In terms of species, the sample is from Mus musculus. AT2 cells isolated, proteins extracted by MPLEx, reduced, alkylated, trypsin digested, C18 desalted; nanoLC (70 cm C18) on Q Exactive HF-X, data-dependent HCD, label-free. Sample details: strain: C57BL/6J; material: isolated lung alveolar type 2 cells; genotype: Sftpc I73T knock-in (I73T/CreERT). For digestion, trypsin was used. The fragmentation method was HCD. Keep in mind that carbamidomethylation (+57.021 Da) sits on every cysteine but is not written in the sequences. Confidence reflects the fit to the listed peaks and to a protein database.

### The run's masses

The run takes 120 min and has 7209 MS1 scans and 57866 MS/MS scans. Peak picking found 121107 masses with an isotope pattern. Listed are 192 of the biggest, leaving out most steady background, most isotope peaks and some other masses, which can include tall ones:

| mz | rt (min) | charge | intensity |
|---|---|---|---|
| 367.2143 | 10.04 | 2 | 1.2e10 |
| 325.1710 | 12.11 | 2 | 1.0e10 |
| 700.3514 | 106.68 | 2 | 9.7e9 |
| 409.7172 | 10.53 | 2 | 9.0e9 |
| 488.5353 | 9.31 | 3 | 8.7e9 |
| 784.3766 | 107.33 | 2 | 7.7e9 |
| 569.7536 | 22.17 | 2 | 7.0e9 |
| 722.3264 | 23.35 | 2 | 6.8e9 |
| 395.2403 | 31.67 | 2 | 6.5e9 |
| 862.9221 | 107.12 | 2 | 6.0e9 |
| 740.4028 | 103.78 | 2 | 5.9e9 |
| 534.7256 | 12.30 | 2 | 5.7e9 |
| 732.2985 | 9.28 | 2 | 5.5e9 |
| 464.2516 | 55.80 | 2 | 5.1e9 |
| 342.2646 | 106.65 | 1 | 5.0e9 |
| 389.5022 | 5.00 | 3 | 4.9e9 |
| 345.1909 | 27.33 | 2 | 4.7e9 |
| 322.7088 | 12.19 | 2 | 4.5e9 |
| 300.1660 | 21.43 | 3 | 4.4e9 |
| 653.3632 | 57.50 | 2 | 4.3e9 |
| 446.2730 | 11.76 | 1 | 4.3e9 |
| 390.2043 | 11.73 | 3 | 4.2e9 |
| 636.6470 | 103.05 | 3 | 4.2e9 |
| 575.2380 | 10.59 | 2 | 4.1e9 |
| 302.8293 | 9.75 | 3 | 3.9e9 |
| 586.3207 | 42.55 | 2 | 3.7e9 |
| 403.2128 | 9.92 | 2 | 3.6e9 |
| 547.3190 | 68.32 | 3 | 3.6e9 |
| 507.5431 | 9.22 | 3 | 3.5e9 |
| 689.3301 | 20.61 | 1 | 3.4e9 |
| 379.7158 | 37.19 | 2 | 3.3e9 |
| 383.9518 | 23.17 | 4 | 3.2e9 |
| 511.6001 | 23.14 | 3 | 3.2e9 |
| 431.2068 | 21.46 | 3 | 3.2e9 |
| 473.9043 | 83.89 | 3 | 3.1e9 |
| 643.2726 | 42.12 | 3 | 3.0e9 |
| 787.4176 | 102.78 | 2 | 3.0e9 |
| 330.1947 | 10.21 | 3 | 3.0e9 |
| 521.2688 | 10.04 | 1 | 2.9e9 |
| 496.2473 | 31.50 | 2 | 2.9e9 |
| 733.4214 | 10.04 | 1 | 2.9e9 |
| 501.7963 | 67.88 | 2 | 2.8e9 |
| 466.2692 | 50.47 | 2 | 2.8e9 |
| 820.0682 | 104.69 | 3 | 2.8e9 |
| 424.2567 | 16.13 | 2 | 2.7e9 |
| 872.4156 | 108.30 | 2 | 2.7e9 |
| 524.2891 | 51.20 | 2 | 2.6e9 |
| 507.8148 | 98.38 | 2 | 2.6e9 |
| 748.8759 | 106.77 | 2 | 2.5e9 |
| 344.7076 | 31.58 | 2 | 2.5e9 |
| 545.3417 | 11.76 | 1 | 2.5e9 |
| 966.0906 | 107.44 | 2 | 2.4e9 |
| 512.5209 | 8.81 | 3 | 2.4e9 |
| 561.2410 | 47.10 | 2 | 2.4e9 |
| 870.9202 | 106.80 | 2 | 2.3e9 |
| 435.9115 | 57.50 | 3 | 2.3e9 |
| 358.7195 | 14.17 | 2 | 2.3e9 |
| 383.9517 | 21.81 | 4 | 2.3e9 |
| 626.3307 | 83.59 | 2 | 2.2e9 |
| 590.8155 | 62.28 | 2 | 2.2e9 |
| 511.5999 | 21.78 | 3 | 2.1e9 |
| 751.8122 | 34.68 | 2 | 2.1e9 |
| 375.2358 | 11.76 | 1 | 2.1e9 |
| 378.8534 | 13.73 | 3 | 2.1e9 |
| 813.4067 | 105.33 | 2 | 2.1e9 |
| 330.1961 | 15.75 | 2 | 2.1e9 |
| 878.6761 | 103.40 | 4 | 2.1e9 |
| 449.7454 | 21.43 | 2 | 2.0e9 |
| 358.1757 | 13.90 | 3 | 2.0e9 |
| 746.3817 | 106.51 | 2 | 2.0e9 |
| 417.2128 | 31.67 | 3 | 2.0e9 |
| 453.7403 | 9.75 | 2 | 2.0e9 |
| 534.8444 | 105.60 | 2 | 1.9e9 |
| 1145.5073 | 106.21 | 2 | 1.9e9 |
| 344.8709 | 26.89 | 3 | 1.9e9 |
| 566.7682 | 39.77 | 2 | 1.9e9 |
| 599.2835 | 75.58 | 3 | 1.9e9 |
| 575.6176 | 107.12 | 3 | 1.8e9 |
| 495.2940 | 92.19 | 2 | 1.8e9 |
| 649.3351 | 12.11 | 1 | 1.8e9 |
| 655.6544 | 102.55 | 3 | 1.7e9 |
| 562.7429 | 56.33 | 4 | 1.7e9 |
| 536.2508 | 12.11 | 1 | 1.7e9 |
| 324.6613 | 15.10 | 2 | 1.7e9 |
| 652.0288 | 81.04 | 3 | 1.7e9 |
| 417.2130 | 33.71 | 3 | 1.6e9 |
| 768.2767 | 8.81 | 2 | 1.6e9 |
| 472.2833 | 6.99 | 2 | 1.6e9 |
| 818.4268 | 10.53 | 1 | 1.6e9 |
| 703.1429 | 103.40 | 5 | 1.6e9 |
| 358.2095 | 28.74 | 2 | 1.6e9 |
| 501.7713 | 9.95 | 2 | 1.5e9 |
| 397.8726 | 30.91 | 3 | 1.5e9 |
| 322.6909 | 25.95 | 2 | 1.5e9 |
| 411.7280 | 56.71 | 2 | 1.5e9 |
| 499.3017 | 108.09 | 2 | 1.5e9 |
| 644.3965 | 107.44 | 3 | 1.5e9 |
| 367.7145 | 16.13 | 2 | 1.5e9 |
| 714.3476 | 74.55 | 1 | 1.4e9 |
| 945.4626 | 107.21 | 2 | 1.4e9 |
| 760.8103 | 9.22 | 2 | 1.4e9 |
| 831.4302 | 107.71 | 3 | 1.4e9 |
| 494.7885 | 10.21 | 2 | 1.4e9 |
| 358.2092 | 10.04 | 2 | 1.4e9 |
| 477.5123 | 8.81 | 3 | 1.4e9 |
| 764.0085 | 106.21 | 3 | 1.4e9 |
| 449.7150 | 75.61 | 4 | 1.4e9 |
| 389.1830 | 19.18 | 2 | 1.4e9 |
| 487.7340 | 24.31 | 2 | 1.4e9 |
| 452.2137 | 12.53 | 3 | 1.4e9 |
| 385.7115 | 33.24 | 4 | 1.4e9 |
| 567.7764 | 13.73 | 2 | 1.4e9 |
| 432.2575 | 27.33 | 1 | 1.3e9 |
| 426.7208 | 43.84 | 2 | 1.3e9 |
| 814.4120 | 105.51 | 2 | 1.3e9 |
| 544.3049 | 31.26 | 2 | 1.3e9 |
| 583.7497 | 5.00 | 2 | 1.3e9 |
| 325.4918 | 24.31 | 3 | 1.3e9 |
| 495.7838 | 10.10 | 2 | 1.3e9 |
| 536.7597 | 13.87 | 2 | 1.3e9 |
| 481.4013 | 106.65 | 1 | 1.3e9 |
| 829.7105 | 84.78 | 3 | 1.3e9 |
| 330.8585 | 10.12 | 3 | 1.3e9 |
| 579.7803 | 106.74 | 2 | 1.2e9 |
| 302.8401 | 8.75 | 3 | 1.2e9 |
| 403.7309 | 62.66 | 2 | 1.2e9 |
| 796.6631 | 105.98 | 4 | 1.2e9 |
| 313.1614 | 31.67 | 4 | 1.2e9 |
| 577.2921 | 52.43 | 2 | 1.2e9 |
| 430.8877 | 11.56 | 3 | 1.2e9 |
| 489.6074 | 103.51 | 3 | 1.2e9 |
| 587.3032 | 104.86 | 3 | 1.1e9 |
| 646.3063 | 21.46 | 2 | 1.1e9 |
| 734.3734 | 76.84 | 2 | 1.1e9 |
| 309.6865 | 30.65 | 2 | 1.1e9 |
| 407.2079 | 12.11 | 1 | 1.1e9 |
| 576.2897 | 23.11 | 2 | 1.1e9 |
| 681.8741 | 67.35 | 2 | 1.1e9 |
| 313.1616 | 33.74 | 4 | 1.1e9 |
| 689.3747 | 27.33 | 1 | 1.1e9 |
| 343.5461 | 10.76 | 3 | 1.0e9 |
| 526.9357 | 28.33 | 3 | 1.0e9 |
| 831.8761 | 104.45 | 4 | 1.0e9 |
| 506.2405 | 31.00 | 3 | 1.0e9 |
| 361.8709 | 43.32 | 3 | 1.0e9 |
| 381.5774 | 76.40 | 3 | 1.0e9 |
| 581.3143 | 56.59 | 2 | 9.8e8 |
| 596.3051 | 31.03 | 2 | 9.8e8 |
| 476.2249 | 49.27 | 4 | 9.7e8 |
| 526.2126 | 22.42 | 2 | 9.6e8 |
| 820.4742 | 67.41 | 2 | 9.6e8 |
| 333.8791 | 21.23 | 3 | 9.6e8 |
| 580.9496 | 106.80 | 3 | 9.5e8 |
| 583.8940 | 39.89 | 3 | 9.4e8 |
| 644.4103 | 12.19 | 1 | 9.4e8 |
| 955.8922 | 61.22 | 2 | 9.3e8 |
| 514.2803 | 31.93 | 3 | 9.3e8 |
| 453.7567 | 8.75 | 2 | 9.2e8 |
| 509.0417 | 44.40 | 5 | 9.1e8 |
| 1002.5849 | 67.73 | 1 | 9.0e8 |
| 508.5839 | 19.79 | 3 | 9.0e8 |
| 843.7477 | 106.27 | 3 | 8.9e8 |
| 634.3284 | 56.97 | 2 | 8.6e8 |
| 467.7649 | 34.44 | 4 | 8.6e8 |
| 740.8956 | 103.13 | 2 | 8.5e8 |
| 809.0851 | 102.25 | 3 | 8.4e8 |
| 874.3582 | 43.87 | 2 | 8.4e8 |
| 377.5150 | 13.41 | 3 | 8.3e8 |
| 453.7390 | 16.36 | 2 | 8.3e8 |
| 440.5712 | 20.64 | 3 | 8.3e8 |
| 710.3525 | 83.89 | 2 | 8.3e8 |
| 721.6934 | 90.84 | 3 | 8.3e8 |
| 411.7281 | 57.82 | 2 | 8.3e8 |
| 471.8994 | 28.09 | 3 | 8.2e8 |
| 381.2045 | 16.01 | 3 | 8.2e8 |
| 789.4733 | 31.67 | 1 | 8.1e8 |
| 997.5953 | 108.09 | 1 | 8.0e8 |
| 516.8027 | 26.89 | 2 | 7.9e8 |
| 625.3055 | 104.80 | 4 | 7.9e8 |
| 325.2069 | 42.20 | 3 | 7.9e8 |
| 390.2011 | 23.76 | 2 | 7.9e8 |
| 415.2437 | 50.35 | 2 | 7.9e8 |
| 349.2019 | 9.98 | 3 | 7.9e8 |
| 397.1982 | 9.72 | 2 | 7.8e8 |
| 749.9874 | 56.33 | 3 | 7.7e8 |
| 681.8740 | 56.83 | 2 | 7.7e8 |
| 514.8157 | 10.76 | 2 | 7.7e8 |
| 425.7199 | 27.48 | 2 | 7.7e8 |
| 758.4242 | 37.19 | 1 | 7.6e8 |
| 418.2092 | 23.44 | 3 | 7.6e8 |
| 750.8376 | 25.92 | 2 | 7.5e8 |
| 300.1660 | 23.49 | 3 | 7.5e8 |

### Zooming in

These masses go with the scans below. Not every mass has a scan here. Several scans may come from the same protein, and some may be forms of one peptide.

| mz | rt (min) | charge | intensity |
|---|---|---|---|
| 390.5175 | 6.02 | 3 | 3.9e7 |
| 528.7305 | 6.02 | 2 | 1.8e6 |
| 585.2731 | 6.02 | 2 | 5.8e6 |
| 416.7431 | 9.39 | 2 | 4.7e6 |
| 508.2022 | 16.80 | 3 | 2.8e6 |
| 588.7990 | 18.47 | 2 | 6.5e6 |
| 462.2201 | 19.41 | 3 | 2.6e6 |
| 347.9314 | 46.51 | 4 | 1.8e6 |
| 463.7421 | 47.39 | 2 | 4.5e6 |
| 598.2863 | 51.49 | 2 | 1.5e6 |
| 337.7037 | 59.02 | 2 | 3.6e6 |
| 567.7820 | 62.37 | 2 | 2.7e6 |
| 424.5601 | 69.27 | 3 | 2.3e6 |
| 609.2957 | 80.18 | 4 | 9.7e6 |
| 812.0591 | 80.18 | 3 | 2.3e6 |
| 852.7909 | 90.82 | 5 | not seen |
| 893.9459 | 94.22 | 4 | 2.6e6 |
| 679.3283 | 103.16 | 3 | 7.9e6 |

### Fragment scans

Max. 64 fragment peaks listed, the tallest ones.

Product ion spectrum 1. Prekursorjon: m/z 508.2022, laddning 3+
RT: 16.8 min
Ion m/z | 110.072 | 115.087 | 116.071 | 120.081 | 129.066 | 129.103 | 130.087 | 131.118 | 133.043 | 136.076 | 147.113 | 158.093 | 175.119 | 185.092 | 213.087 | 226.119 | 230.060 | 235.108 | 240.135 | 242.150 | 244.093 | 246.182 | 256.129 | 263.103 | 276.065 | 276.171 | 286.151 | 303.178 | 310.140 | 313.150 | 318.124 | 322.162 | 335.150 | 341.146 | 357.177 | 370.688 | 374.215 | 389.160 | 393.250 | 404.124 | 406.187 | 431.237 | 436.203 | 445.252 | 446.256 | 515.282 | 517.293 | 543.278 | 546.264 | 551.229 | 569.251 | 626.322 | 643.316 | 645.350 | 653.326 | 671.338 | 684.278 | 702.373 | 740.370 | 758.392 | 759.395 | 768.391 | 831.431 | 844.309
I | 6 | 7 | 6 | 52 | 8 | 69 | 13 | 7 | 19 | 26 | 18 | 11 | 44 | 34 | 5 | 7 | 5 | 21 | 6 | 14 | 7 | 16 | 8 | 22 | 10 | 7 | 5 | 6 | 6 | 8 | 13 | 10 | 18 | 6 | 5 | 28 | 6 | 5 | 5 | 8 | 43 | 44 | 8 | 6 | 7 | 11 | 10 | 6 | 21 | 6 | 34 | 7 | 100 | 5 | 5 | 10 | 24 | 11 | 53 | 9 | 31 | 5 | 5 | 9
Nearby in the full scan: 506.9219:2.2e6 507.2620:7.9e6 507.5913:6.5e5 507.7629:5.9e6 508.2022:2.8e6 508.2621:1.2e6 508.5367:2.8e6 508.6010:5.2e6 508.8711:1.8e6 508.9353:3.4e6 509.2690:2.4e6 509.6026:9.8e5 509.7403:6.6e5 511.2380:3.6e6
Assigned peaks: 175.12 is y1, 335.15 is y2, 406.19 is y3, 569.25 is y4, 684.28 is y5, 844.31 is y6, 276.17 is b2, 436.20 is b3, 551.23 is b4, 158.09 is y1-NH3, 318.12 is y2-NH3, 389.16 is y3-NH3, 404.12 is CDQ internal, 120.08 is imm F, 133.04 is imm C(cam), 136.08 is imm Y
Leading candidate: FKCDQCDYACR, 0.98
From: Transcriptional repressor CTCF (Ctcf, Q61164)

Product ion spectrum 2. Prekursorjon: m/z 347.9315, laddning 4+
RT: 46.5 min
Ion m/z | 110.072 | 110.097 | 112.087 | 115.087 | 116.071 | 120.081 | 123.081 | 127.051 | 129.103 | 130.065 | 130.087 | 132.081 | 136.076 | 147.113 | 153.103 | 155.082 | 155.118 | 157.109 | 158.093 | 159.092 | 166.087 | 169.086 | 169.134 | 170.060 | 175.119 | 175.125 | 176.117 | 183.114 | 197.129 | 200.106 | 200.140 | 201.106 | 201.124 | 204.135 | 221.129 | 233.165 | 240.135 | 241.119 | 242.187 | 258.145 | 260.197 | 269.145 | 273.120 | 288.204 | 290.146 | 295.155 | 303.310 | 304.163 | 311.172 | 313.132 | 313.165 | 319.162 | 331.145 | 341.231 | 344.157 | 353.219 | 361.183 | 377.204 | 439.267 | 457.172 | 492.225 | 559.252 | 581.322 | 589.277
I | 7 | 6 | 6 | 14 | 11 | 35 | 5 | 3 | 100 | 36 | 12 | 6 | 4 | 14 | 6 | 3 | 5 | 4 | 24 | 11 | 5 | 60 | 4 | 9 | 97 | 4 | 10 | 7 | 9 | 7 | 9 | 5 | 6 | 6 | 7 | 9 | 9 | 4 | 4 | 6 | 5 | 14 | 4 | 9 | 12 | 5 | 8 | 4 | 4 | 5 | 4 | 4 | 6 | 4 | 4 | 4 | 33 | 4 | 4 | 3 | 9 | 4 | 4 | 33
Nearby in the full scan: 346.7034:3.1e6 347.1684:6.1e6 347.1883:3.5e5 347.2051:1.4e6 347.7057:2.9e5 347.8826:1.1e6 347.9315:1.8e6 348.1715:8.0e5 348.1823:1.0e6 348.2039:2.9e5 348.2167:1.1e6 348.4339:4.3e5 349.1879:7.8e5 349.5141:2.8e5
Assigned peaks: 175.12 is y1, 290.15 is y2, 361.18 is y3, 492.23 is y4, 589.28 is y5, 258.15 is b2, 559.25 is b4, 157.11 is y1-H2O, 158.09 is y1-NH3, 273.12 is y2-NH3, 344.16 is y3-NH3, 240.14 is b2-H2O, 241.12 is b2-NH3, 112.09 is imm R-NH3, 159.09 is imm W
Leading candidate: KEWDLKPMADR, 0.99
From: Delta-1-pyrroline-5-carboxylate dehydrogenase, mitochondrial (Aldh4a1, Q8CHT0)

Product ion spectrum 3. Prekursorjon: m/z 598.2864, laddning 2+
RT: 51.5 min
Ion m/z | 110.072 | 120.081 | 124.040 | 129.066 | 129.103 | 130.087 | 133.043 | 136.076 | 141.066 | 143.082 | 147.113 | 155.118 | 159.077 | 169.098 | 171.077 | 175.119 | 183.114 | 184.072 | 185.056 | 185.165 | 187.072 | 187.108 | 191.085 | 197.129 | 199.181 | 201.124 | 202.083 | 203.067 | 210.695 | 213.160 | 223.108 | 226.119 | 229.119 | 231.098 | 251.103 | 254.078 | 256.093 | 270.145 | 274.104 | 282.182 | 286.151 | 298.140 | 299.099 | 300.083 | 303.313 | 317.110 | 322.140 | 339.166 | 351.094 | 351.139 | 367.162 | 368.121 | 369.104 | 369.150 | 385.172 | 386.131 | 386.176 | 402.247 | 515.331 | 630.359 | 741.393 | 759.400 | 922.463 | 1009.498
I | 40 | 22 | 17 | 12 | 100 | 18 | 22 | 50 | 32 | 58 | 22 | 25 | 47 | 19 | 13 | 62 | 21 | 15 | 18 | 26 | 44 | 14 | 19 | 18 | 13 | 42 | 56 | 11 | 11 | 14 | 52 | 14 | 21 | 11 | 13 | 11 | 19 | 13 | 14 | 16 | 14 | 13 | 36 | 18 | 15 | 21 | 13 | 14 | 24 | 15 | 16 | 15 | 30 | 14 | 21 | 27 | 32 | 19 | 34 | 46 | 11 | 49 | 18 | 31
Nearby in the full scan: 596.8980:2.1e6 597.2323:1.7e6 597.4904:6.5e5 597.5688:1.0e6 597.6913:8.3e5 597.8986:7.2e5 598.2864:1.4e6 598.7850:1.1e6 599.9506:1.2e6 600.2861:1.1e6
Assigned peaks: 175.12 is y1, 402.25 is y3, 515.33 is y4, 630.36 is y5, 759.40 is y6, 922.46 is y7, 1009.50 is y8, 187.07 is b2, 274.10 is b3, 286.15 is y2-NH3, 741.39 is y6-H2O, 256.09 is b3-H2O, 159.08 is a2, 136.08 is imm Y
Leading candidate: GESYEDLVQR, 0.99
From: 6-phosphofructo-2-kinase/fructose-2,6-bisphosphatase 4 (Pfkfb4, Q6DTY7) (or a close relative)

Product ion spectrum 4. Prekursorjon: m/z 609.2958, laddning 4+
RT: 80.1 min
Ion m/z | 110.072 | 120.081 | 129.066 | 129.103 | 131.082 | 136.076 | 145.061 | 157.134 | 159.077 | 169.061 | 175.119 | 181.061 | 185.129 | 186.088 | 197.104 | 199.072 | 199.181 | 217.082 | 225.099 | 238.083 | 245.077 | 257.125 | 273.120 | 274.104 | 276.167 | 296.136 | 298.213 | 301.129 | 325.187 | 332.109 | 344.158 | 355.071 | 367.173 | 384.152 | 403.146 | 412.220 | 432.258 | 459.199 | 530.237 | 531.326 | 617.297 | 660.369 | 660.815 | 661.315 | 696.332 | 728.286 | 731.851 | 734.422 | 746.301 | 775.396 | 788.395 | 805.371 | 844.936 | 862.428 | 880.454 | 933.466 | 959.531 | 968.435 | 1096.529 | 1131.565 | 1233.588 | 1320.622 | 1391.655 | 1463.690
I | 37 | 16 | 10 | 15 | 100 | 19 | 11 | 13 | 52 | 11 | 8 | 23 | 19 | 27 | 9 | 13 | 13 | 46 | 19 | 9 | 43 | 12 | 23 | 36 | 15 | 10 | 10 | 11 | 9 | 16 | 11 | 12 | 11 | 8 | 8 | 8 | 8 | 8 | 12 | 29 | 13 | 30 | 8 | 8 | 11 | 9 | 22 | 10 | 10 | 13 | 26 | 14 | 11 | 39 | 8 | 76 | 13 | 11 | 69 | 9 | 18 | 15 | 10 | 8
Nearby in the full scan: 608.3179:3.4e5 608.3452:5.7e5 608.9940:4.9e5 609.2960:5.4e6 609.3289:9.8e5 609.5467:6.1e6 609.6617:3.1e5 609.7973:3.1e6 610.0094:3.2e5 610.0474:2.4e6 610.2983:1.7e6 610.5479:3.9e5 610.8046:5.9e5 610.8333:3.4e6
Assigned peaks: 432.26 is y3, 531.33 is y4, 660.37 is y5, 775.40 is y6, 862.43 is y7, 933.47 is y8, 1096.53 is y9, 1233.59 is y10, 617.30 is y10++, 1320.62 is y11, 660.82 is y11++, 1391.66 is y12, 696.33 is y12++, 731.85 is y13++, 788.40 is y14++, 844.94 is y15++, 880.45 is y16++, 159.08 is b2, 274.10 is b3, 403.15 is b4, 746.30 is b8, 129.10 is y1-H2O, 728.29 is b8-H2O, 131.08 is a2, 145.06 is SG internal, 157.13 is AL-CO internal, 185.13 is AL internal, 186.09 is GQ internal, 197.10 is SH-CO internal, 199.07 is ES-H2O internal, 217.08 is ES internal, 225.10 is SH internal, 245.08 is DE internal, 257.13 is GQA internal, 273.12 is SGQ internal, 296.14 is ASH internal, 298.21 is ALL internal, 301.13 is HY internal, 332.11 is DES internal, 344.16 is SGQA internal, 367.17 is AASH internal, 459.20 is ASHY internal, 110.07 is imm H, 136.08 is imm Y, 661.32 is y11++ iso1
Leading candidate: SADESGQALLAASHYASDEVREK, 0.99
From: Spectrin alpha chain, non-erythrocytic 1 (Sptan1, P16546)

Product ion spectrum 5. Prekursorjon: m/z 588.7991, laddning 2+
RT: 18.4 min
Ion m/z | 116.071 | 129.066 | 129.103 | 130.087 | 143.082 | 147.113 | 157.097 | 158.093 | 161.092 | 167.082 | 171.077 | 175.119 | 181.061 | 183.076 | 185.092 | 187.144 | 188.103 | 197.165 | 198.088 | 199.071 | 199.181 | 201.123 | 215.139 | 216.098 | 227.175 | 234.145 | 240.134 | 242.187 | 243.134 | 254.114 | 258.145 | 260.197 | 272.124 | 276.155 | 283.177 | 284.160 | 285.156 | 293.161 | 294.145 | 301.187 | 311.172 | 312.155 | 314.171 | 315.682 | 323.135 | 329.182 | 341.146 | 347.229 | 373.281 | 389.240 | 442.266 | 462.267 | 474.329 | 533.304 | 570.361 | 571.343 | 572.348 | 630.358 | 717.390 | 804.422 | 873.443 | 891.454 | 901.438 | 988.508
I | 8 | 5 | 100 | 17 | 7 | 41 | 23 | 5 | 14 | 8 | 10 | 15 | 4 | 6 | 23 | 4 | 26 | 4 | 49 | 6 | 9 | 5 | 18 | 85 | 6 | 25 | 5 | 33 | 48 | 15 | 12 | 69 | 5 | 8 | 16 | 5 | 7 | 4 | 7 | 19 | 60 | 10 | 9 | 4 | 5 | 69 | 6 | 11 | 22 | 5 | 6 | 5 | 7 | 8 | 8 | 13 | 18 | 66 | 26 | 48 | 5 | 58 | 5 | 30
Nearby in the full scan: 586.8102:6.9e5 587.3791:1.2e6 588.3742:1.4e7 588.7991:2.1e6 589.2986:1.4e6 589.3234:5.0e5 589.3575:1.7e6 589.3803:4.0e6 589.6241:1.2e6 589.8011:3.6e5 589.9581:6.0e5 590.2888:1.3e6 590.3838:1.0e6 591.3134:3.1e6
Assigned peaks: 175.12 is y1, 462.27 is y4, 533.30 is y5, 630.36 is y6, 315.68 is y6++, 717.39 is y7, 804.42 is y8, 891.45 is y9, 988.51 is y10, 158.09 is y1-NH3, 873.44 is y9-H2O, 171.08 is b2-H2O, 161.09 is a2, 258.15 is a3, 254.11 is SPS-H2O internal, 272.12 is SPS internal
Leading candidate: TSPSSSPASLSR, 0.99
From: Choline-phosphate cytidylyltransferase A (Pcyt1a, P49586)

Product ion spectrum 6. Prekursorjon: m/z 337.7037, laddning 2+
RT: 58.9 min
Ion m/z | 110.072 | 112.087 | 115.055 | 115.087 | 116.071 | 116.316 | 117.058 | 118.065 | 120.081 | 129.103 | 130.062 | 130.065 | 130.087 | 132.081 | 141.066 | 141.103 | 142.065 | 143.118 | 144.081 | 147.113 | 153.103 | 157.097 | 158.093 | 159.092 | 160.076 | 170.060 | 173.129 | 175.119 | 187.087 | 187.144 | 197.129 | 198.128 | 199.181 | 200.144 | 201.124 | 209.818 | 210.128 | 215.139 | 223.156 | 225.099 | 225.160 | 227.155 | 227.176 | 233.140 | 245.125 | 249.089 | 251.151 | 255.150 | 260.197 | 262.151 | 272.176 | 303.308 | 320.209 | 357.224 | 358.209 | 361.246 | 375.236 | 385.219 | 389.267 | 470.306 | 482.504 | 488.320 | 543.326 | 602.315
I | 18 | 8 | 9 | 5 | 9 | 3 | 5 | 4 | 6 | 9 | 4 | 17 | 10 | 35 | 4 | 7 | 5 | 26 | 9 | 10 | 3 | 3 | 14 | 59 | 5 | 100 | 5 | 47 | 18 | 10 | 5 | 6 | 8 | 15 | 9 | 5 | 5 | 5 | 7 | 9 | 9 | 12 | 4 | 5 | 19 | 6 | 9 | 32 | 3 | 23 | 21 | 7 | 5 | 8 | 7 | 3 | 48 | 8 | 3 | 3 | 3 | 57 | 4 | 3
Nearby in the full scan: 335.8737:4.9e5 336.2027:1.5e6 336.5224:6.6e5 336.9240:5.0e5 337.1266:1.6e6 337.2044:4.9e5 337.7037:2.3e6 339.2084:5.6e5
Assigned peaks: -
Leading candidate: unknown

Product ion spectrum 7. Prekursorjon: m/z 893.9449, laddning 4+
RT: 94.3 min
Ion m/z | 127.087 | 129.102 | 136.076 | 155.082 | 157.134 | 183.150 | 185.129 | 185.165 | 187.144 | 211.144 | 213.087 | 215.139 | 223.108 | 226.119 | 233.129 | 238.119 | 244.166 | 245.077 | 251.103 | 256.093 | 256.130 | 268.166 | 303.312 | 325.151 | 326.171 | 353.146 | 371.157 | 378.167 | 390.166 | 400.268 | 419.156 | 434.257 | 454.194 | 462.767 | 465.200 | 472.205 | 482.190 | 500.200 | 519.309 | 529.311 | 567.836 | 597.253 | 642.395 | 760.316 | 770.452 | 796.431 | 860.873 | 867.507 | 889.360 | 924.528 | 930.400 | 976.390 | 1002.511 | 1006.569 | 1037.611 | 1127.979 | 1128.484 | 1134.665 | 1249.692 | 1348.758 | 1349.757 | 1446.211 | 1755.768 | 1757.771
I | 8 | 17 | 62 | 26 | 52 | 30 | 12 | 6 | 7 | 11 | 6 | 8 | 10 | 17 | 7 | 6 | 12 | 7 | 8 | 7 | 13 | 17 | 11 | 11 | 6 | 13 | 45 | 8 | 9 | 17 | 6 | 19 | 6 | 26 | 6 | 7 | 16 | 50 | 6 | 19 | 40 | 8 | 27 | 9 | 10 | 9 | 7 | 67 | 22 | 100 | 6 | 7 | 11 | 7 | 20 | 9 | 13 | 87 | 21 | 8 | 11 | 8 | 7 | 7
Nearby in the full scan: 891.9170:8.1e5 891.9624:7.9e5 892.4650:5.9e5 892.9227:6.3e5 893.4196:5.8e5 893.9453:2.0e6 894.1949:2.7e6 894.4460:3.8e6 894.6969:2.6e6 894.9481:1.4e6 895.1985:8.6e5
Assigned peaks: 244.17 is y2, 400.27 is y3, 529.31 is y4, 642.40 is y5, 770.45 is y6, 867.51 is y7, 434.26 is y7++, 924.53 is y8, 462.77 is y8++, 1037.61 is y9, 519.31 is y9++, 1134.67 is y10, 567.84 is y10++, 1249.69 is y11, 1348.76 is y12, 185.13 is b2, 129.10 is y1-H2O, 157.13 is a2, 127.09 is PG-CO internal, 155.08 is PG internal, 183.15 is LP-CO internal, 211.14 is LP internal, 213.09 is DP internal, 223.11 is SY-CO internal, 226.12 is PQ internal, 238.12 is PGT-H2O internal, 245.08 is DE internal, 251.10 is SY internal, 256.13 is PGT internal, 268.17 is LPG internal, 326.17 is DPL internal, 371.16 is PGTD internal, 378.17 is YVD internal, 390.17 is EPY internal, 465.20 is SYVD internal, 500.20 is PGTDE internal, 597.25 is PGTDEP internal, 136.08 is imm Y, 1349.76 is y12 iso1
Leading candidate: ALPGTDEPYESSGNKEIDASYVDPLGPQIERPK, 0.90
From: Intraflagellar transport protein 88 homolog (Ift88, Q61371)

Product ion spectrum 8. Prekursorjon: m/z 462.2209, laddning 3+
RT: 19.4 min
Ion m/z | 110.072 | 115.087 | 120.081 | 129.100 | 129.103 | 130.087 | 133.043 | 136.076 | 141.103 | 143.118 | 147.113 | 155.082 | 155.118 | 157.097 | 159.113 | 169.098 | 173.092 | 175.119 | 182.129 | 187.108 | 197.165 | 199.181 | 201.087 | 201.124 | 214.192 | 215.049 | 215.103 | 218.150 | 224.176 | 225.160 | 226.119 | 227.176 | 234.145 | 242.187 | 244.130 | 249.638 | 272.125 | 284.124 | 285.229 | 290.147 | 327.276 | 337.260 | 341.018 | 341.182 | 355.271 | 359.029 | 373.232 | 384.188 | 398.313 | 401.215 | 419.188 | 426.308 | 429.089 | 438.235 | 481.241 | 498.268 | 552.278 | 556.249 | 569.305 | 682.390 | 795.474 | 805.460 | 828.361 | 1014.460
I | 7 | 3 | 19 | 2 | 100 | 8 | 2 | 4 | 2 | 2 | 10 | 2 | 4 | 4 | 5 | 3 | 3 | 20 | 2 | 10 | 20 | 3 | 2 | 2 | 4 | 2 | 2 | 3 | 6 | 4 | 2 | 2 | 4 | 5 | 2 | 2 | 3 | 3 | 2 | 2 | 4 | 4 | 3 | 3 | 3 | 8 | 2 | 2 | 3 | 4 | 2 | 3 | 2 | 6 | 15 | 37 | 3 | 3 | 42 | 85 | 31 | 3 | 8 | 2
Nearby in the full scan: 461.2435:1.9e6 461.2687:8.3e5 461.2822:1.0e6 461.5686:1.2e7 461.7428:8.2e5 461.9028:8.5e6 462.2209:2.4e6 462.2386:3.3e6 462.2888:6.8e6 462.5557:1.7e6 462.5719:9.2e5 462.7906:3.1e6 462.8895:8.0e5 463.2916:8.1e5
Assigned peaks: 175.12 is y1, 290.15 is y2, 419.19 is y3, 556.25 is y4, 828.36 is y7, 1014.46 is y9, 157.10 is b2, 272.13 is b3, 129.10 is a2, 244.13 is a3, 110.07 is imm H
Leading candidate: GVDVSVGSQHEDR, 0.99
From: Lipopolysaccharide-responsive and beige-like anchor protein (Lrba, Q9ESE1)

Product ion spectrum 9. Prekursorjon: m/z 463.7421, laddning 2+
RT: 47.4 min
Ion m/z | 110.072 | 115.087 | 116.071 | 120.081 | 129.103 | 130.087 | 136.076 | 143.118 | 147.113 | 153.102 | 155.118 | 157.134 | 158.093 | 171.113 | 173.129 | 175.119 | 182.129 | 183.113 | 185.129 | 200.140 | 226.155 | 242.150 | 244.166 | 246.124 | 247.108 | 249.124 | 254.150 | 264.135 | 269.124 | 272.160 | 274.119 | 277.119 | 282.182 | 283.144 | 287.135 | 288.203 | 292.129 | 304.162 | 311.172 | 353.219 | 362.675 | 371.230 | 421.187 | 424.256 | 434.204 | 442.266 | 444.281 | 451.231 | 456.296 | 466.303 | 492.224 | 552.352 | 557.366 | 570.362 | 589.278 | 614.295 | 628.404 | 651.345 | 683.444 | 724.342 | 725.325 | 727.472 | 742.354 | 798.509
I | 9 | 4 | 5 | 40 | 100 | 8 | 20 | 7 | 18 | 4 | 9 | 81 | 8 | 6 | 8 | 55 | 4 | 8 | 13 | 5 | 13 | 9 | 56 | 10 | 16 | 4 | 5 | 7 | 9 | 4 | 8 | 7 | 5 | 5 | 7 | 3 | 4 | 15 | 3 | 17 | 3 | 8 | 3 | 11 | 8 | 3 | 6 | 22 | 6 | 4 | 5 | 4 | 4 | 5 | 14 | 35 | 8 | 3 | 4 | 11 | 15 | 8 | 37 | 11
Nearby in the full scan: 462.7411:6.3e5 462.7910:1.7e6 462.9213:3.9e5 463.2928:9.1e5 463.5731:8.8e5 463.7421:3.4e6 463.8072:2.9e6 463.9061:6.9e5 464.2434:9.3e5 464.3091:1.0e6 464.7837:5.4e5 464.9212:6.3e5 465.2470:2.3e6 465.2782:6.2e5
Assigned peaks: 175.12 is y1, 304.16 is y2, 451.23 is y3, 614.30 is y4, 742.35 is y5, 185.13 is b2, 158.09 is y1-NH3, 287.14 is y2-NH3, 434.20 is y3-NH3, 724.34 is y5-H2O, 725.33 is y5-NH3, 362.68 is y5-H2O++, 157.13 is a2, 242.15 is IQ internal, 249.12 is FE-CO internal, 264.14 is QY-CO internal, 277.12 is FE internal, 292.13 is QY internal, 120.08 is imm F, 136.08 is imm Y
Leading candidate: AIQYFER, 0.99
From: Intraflagellar transport protein 88 homolog (Ift88, Q61371)
Probable co-eluting peptide: KAVAISLPK (2+), giving 147.11 is y1, 200.14 is b2, 244.17 is y2, 444.28 is y4, 557.37 is y5, 570.36 is b6, 628.40 is y6, 683.44 is b7, 727.47 is y7, 798.51 is y8

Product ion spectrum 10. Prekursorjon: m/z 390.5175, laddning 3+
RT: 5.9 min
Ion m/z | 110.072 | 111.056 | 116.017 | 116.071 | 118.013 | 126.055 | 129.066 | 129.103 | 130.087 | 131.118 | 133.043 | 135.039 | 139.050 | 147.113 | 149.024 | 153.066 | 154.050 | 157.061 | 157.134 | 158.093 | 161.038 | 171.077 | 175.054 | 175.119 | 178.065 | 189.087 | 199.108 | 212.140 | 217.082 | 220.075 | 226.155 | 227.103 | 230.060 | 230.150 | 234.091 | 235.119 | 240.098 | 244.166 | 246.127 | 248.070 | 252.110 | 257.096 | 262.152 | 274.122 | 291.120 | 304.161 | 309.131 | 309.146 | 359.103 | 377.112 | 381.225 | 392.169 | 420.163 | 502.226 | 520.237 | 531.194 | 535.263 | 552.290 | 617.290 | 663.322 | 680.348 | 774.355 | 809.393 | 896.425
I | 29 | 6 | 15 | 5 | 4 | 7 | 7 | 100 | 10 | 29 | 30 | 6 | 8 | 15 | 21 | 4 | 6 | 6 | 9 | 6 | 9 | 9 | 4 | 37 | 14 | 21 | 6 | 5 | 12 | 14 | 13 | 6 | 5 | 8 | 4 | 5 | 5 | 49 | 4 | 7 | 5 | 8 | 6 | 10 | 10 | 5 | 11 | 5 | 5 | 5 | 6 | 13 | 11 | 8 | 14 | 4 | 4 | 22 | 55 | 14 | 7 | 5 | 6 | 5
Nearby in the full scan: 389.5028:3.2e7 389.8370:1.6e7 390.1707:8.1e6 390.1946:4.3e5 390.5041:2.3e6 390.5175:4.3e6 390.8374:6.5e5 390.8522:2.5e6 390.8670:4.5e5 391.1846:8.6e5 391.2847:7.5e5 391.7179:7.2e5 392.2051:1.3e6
Assigned peaks: 147.11 is y1, 244.17 is y2, 381.23 is y3, 552.29 is y5, 680.35 is y6, 809.39 is y7, 896.43 is y8, 274.12 is b2, 129.10 is y1-H2O, 130.09 is y1-NH3, 226.16 is y2-H2O, 535.26 is y5-NH3, 663.32 is y6-NH3, 246.13 is a2, 309.13 is GNH internal, 359.10 is CSE-H2O internal, 377.11 is CSE internal, 110.07 is imm H, 133.04 is imm C(cam)
Leading candidate: LCSEQGNHPK, 0.99
From: Myosin-11 (Myh11, O08638)

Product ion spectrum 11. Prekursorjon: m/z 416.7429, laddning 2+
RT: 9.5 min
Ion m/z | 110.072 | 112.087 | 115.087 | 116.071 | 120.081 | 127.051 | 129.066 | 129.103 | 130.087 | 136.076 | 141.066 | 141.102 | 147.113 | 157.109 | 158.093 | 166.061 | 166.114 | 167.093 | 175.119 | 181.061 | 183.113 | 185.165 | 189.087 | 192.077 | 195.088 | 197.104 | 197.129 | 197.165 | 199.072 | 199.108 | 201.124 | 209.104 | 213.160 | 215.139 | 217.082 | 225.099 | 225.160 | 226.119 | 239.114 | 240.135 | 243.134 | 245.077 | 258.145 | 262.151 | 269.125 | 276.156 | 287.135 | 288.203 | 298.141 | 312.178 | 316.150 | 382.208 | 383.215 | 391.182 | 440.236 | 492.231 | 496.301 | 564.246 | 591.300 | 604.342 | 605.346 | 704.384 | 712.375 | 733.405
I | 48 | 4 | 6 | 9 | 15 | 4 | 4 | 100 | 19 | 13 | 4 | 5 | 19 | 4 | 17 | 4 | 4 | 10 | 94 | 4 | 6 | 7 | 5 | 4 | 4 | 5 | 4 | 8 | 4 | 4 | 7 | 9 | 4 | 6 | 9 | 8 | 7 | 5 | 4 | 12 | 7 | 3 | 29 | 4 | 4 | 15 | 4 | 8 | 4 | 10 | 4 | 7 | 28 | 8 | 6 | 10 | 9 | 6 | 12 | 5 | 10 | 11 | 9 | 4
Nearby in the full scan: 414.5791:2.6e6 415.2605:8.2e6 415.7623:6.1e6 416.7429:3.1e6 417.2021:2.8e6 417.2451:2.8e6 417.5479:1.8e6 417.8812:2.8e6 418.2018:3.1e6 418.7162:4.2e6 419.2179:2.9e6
Assigned peaks: 147.11 is y1, 276.16 is y2, 391.18 is y3, 492.23 is y4, 591.30 is y5, 704.38 is y6, 129.10 is y1-H2O, 130.09 is y1-NH3, 258.15 is y2-H2O, 225.16 is b2-NH3
Leading candidate: KLVTDEK, 0.99
From: Low molecular weight phosphotyrosine protein phosphatase (Acp1, Q9D358)

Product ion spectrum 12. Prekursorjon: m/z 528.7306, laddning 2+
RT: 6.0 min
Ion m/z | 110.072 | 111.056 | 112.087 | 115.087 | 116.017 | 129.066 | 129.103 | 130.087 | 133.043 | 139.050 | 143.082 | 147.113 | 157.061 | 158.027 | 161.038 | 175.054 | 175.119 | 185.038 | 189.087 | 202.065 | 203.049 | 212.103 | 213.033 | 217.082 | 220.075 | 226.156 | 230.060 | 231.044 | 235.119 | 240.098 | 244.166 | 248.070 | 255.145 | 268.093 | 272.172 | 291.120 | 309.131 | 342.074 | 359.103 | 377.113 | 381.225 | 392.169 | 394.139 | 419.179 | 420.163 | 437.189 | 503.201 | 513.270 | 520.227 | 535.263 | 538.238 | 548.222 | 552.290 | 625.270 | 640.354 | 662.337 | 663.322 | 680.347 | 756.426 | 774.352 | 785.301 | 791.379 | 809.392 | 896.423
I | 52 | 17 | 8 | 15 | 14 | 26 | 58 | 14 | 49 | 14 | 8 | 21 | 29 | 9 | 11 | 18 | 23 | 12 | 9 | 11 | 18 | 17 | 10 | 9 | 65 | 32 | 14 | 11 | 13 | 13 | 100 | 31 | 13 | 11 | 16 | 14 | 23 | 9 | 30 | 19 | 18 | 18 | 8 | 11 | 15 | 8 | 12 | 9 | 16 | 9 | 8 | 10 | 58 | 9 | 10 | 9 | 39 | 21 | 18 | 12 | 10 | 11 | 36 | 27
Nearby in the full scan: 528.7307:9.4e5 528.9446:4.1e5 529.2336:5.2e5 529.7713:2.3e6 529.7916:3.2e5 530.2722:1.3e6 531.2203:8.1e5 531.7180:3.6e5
Compared with scan 10, the neutral mass is about 113.08 Da lighter. The two peak together, so the shorter may have broken off the longer in the ion source. Shared peaks include scan 10's y1, y2, y3, y5, y6, y7 and y8.
Assigned peaks: 147.11 is y1, 244.17 is y2, 381.23 is y3, 552.29 is y5, 680.35 is y6, 809.39 is y7, 896.42 is y8, 248.07 is b2, 377.11 is b3, 129.10 is y1-H2O, 130.09 is y1-NH3, 226.16 is y2-H2O, 535.26 is y5-NH3, 663.32 is y6-NH3, 791.38 is y7-H2O, 230.06 is b2-H2O, 359.10 is b3-H2O, 133.04 is a1, 220.08 is a2, 189.09 is SE-CO internal, 217.08 is SE internal, 235.12 is HP internal, 309.13 is GNH internal, 437.19 is QGNH internal, 110.07 is imm H
Leading candidate: CSEQGNHPK, 0.99
From: Myosin-11 (Myh11, O08638)

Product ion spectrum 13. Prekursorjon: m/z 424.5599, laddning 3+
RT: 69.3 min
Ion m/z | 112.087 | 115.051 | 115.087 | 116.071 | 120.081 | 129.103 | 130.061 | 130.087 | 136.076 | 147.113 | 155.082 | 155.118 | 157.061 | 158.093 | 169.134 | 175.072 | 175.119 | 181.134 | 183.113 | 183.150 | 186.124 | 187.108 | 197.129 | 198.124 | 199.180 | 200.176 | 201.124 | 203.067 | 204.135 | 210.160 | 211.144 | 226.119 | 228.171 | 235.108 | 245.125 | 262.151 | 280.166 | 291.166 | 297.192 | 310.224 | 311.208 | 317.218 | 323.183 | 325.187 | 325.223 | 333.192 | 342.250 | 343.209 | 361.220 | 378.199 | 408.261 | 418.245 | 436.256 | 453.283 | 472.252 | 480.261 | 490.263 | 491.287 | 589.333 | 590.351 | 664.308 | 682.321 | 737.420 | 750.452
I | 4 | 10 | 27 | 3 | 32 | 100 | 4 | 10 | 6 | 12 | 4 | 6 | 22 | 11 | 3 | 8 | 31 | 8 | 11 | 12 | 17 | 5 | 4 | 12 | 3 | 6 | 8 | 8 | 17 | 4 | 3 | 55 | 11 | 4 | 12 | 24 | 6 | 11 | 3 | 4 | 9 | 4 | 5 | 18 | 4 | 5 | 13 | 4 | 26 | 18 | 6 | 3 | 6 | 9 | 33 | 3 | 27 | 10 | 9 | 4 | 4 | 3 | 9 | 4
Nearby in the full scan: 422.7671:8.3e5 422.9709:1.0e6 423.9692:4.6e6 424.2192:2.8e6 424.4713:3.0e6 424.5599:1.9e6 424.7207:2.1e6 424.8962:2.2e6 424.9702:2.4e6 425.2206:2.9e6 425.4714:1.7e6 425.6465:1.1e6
Assigned peaks: 147.11 is y1, 204.14 is y2, 291.17 is y3, 378.20 is y4, 491.29 is y5, 590.35 is y6, 737.42 is y7, 203.07 is b2, 682.32 is b6, 129.10 is y1-H2O, 130.09 is y1-NH3, 186.12 is y2-H2O, 187.11 is y2-NH3, 664.31 is b6-H2O, 175.07 is a2, 120.08 is imm F
Leading candidate: SDFGKFVLSSGK, 0.99
From: Calreticulin (Calr, P14211)

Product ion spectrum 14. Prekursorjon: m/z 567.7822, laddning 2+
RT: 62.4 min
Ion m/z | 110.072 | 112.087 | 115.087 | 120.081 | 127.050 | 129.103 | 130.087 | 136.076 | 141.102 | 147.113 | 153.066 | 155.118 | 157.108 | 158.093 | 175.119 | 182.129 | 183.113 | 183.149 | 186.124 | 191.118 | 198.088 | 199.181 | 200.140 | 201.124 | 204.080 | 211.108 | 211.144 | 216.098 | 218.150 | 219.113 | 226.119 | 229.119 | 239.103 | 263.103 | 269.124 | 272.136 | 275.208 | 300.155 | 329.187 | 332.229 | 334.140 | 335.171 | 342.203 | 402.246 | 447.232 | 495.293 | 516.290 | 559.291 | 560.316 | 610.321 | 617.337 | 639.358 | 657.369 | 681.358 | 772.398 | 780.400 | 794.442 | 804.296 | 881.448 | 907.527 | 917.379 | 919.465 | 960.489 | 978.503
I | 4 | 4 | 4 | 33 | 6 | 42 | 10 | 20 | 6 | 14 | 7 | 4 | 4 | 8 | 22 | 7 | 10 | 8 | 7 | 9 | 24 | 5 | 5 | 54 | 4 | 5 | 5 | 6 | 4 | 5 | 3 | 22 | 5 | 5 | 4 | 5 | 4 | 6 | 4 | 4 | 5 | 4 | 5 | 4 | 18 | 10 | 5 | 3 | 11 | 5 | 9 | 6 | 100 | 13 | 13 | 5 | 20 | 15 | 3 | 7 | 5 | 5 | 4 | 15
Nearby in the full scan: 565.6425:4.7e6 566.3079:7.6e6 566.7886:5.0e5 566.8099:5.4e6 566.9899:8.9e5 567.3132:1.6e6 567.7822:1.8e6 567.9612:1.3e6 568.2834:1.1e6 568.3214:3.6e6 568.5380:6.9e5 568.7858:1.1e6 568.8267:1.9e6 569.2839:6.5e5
Assigned peaks: 175.12 is y1, 447.23 is y4, 560.32 is y5, 657.37 is y6, 329.19 is y6++, 772.40 is y7, 919.47 is y8, 216.10 is b3, 157.11 is y1-H2O, 158.09 is y1-NH3, 639.36 is y6-H2O, 127.05 is b2-H2O, 198.09 is b3-H2O, 334.14 is AFD internal, 112.09 is imm R-NH3, 120.08 is imm F
Leading candidate: GSAFDPLGQSR, 0.99
From: Intraflagellar transport protein 88 homolog (Ift88, Q61371)
Probable co-eluting peptide: DLILADYGKK (2+), giving 147.11 is y1, 229.12 is b2, 275.21 is y2, 332.23 is y3, 342.20 is b3, 495.29 is y4, 610.32 is y5, 681.36 is y6, 794.44 is y7, 907.53 is y8

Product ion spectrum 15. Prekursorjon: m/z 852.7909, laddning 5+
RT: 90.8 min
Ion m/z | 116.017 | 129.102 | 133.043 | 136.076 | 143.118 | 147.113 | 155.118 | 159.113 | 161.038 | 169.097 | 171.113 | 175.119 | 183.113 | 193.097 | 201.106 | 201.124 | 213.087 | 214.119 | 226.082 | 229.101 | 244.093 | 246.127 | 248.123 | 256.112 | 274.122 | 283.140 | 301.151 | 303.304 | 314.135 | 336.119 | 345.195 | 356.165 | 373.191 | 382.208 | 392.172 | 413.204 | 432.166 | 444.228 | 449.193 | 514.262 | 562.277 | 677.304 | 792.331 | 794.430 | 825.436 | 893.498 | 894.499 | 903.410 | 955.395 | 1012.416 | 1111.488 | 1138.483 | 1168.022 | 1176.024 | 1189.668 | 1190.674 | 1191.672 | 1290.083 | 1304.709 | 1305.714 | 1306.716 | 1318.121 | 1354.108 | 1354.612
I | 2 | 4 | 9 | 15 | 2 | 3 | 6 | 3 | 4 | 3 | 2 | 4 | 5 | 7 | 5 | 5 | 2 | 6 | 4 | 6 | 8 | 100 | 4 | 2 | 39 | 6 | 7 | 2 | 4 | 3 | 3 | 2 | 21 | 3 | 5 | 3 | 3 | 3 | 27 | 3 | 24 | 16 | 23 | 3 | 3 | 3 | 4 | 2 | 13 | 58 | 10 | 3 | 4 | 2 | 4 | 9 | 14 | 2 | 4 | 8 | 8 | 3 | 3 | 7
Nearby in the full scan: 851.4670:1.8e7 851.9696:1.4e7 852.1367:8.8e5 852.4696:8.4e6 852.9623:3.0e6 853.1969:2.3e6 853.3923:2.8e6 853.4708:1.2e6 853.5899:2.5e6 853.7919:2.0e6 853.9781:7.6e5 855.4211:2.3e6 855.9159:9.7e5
Assigned peaks: 147.11 is y1, 562.28 is y4, 677.30 is y5, 792.33 is y6, 1012.42 is b8, 1354.61 is b23++, 903.41 is b23+++, 129.10 is y1-H2O, 1168.02 is b20-H2O++, 314.14 is PSE internal, 133.04 is imm C(cam)
Leading candidate: VLQNMEHCQKKPENPSESDTEEPTICGPTQDDFHMK picked at isotope +3, 0.50
From: Protein SAAL1 (Saal1, Q9D2C2), if the peptide is right

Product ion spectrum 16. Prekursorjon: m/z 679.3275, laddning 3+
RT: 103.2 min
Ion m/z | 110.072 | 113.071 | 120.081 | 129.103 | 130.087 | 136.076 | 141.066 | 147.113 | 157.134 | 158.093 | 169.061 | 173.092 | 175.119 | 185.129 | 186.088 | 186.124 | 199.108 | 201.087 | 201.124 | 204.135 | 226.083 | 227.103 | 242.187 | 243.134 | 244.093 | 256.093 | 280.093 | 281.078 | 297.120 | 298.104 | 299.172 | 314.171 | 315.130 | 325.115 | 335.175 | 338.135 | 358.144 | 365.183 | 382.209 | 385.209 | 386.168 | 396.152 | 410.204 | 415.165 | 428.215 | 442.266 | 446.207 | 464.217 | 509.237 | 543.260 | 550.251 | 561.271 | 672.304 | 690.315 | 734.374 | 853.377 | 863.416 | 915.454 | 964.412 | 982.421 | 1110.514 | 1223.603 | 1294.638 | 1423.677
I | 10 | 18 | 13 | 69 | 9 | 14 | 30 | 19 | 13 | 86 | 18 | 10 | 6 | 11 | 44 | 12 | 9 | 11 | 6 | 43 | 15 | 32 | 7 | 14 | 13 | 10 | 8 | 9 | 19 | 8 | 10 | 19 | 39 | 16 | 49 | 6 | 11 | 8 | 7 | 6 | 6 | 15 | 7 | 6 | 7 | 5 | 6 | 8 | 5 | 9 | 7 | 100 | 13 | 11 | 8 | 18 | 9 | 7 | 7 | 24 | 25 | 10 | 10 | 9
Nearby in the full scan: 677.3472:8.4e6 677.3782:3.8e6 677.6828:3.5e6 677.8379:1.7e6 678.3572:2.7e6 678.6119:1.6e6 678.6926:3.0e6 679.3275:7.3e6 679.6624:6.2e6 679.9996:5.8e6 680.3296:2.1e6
Assigned peaks: 147.11 is y1, 204.14 is y2, 335.18 is y3, 464.22 is y4, 561.27 is y5, 690.32 is y6, 853.38 is y7, 982.42 is y8, 1110.51 is y9, 1223.60 is y10, 1294.64 is y11, 1423.68 is y12, 186.09 is b2, 315.13 is b3, 129.10 is y1-H2O, 130.09 is y1-NH3, 186.12 is y2-H2O, 446.21 is y4-H2O, 543.26 is y5-H2O, 672.30 is y6-H2O, 964.41 is y8-H2O, 169.06 is b2-NH3, 297.12 is b3-H2O, 298.10 is b3-NH3, 158.09 is a2, 157.13 is AI-CO internal, 173.09 is AE-CO internal, 185.13 is AI internal, 199.11 is EP-CO internal, 201.09 is AE internal, 226.08 is EN-H2O internal, 227.10 is EP internal, 242.19 is LK internal, 243.13 is IE internal, 244.09 is EN internal, 299.17 is NAI internal, 314.17 is AIE internal, 358.14 is PEM internal, 385.21 is AIEA internal, 386.17 is AENA internal, 415.17 is PEMG internal, 428.22 is ENAI internal, 442.27 is EALK internal, 550.25 is KEYE internal, 136.08 is imm Y
Leading candidate: NAENAIEALKEYEPEMGK, 0.98
From: Sarcoplasmic/endoplasmic reticulum calcium ATPase 2 (Atp2a2, O55143) (or a close relative)

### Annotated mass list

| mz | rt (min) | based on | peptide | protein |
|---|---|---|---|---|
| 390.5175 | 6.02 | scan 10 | LCSEQGNHPK | Myh11 |
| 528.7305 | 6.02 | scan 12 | CSEQGNHPK | Myh11 |
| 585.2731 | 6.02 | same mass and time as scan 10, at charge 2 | LCSEQGNHPK | Myh11 |
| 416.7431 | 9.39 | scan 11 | KLVTDEK | Acp1 |
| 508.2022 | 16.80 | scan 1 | FKCDQCDYACR | Ctcf |
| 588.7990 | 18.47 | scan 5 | TSPSSSPASLSR | Pcyt1a |
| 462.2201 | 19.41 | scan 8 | GVDVSVGSQHEDR | Lrba |
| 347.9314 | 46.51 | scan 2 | KEWDLKPMADR | Aldh4a1 |
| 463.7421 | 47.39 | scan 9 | AIQYFER | Ift88 |
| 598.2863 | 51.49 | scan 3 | GESYEDLVQR | Pfkfb4 (or a close relative) |
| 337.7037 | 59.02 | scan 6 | unlabelled | - |
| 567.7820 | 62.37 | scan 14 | GSAFDPLGQSR | Ift88 |
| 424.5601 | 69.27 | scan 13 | SDFGKFVLSSGK | Calr |
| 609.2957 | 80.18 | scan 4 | SADESGQALLAASHYASDEVREK | Sptan1 |
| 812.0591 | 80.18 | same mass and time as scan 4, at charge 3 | SADESGQALLAASHYASDEVREK | Sptan1 |
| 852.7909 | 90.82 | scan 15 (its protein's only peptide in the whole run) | VLQNMEHCQKKPENPSESDTEEPTICGPTQDDFHMK picked at isotope +3 (only a guess) | Saal1, if the peptide is right (rests on one peptide) |
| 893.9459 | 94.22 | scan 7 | ALPGTDEPYESSGNKEIDASYVDPLGPQIERPK | Ift88 |
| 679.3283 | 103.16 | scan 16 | NAENAIEALKEYEPEMGK | Atp2a2 (or a close relative) |

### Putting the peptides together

- Scans 7, 9 and 14: 3 peptides of Intraflagellar transport protein 88 homolog (Ift88, Q61371). These scans cover residues 109-119, 639-645 and 768-800 of its 824 residues.
- Scans 10 and 12: 2 peptides of Myosin-11 (Myh11, O08638). These scans cover residues 553-562 of its 1972 residues.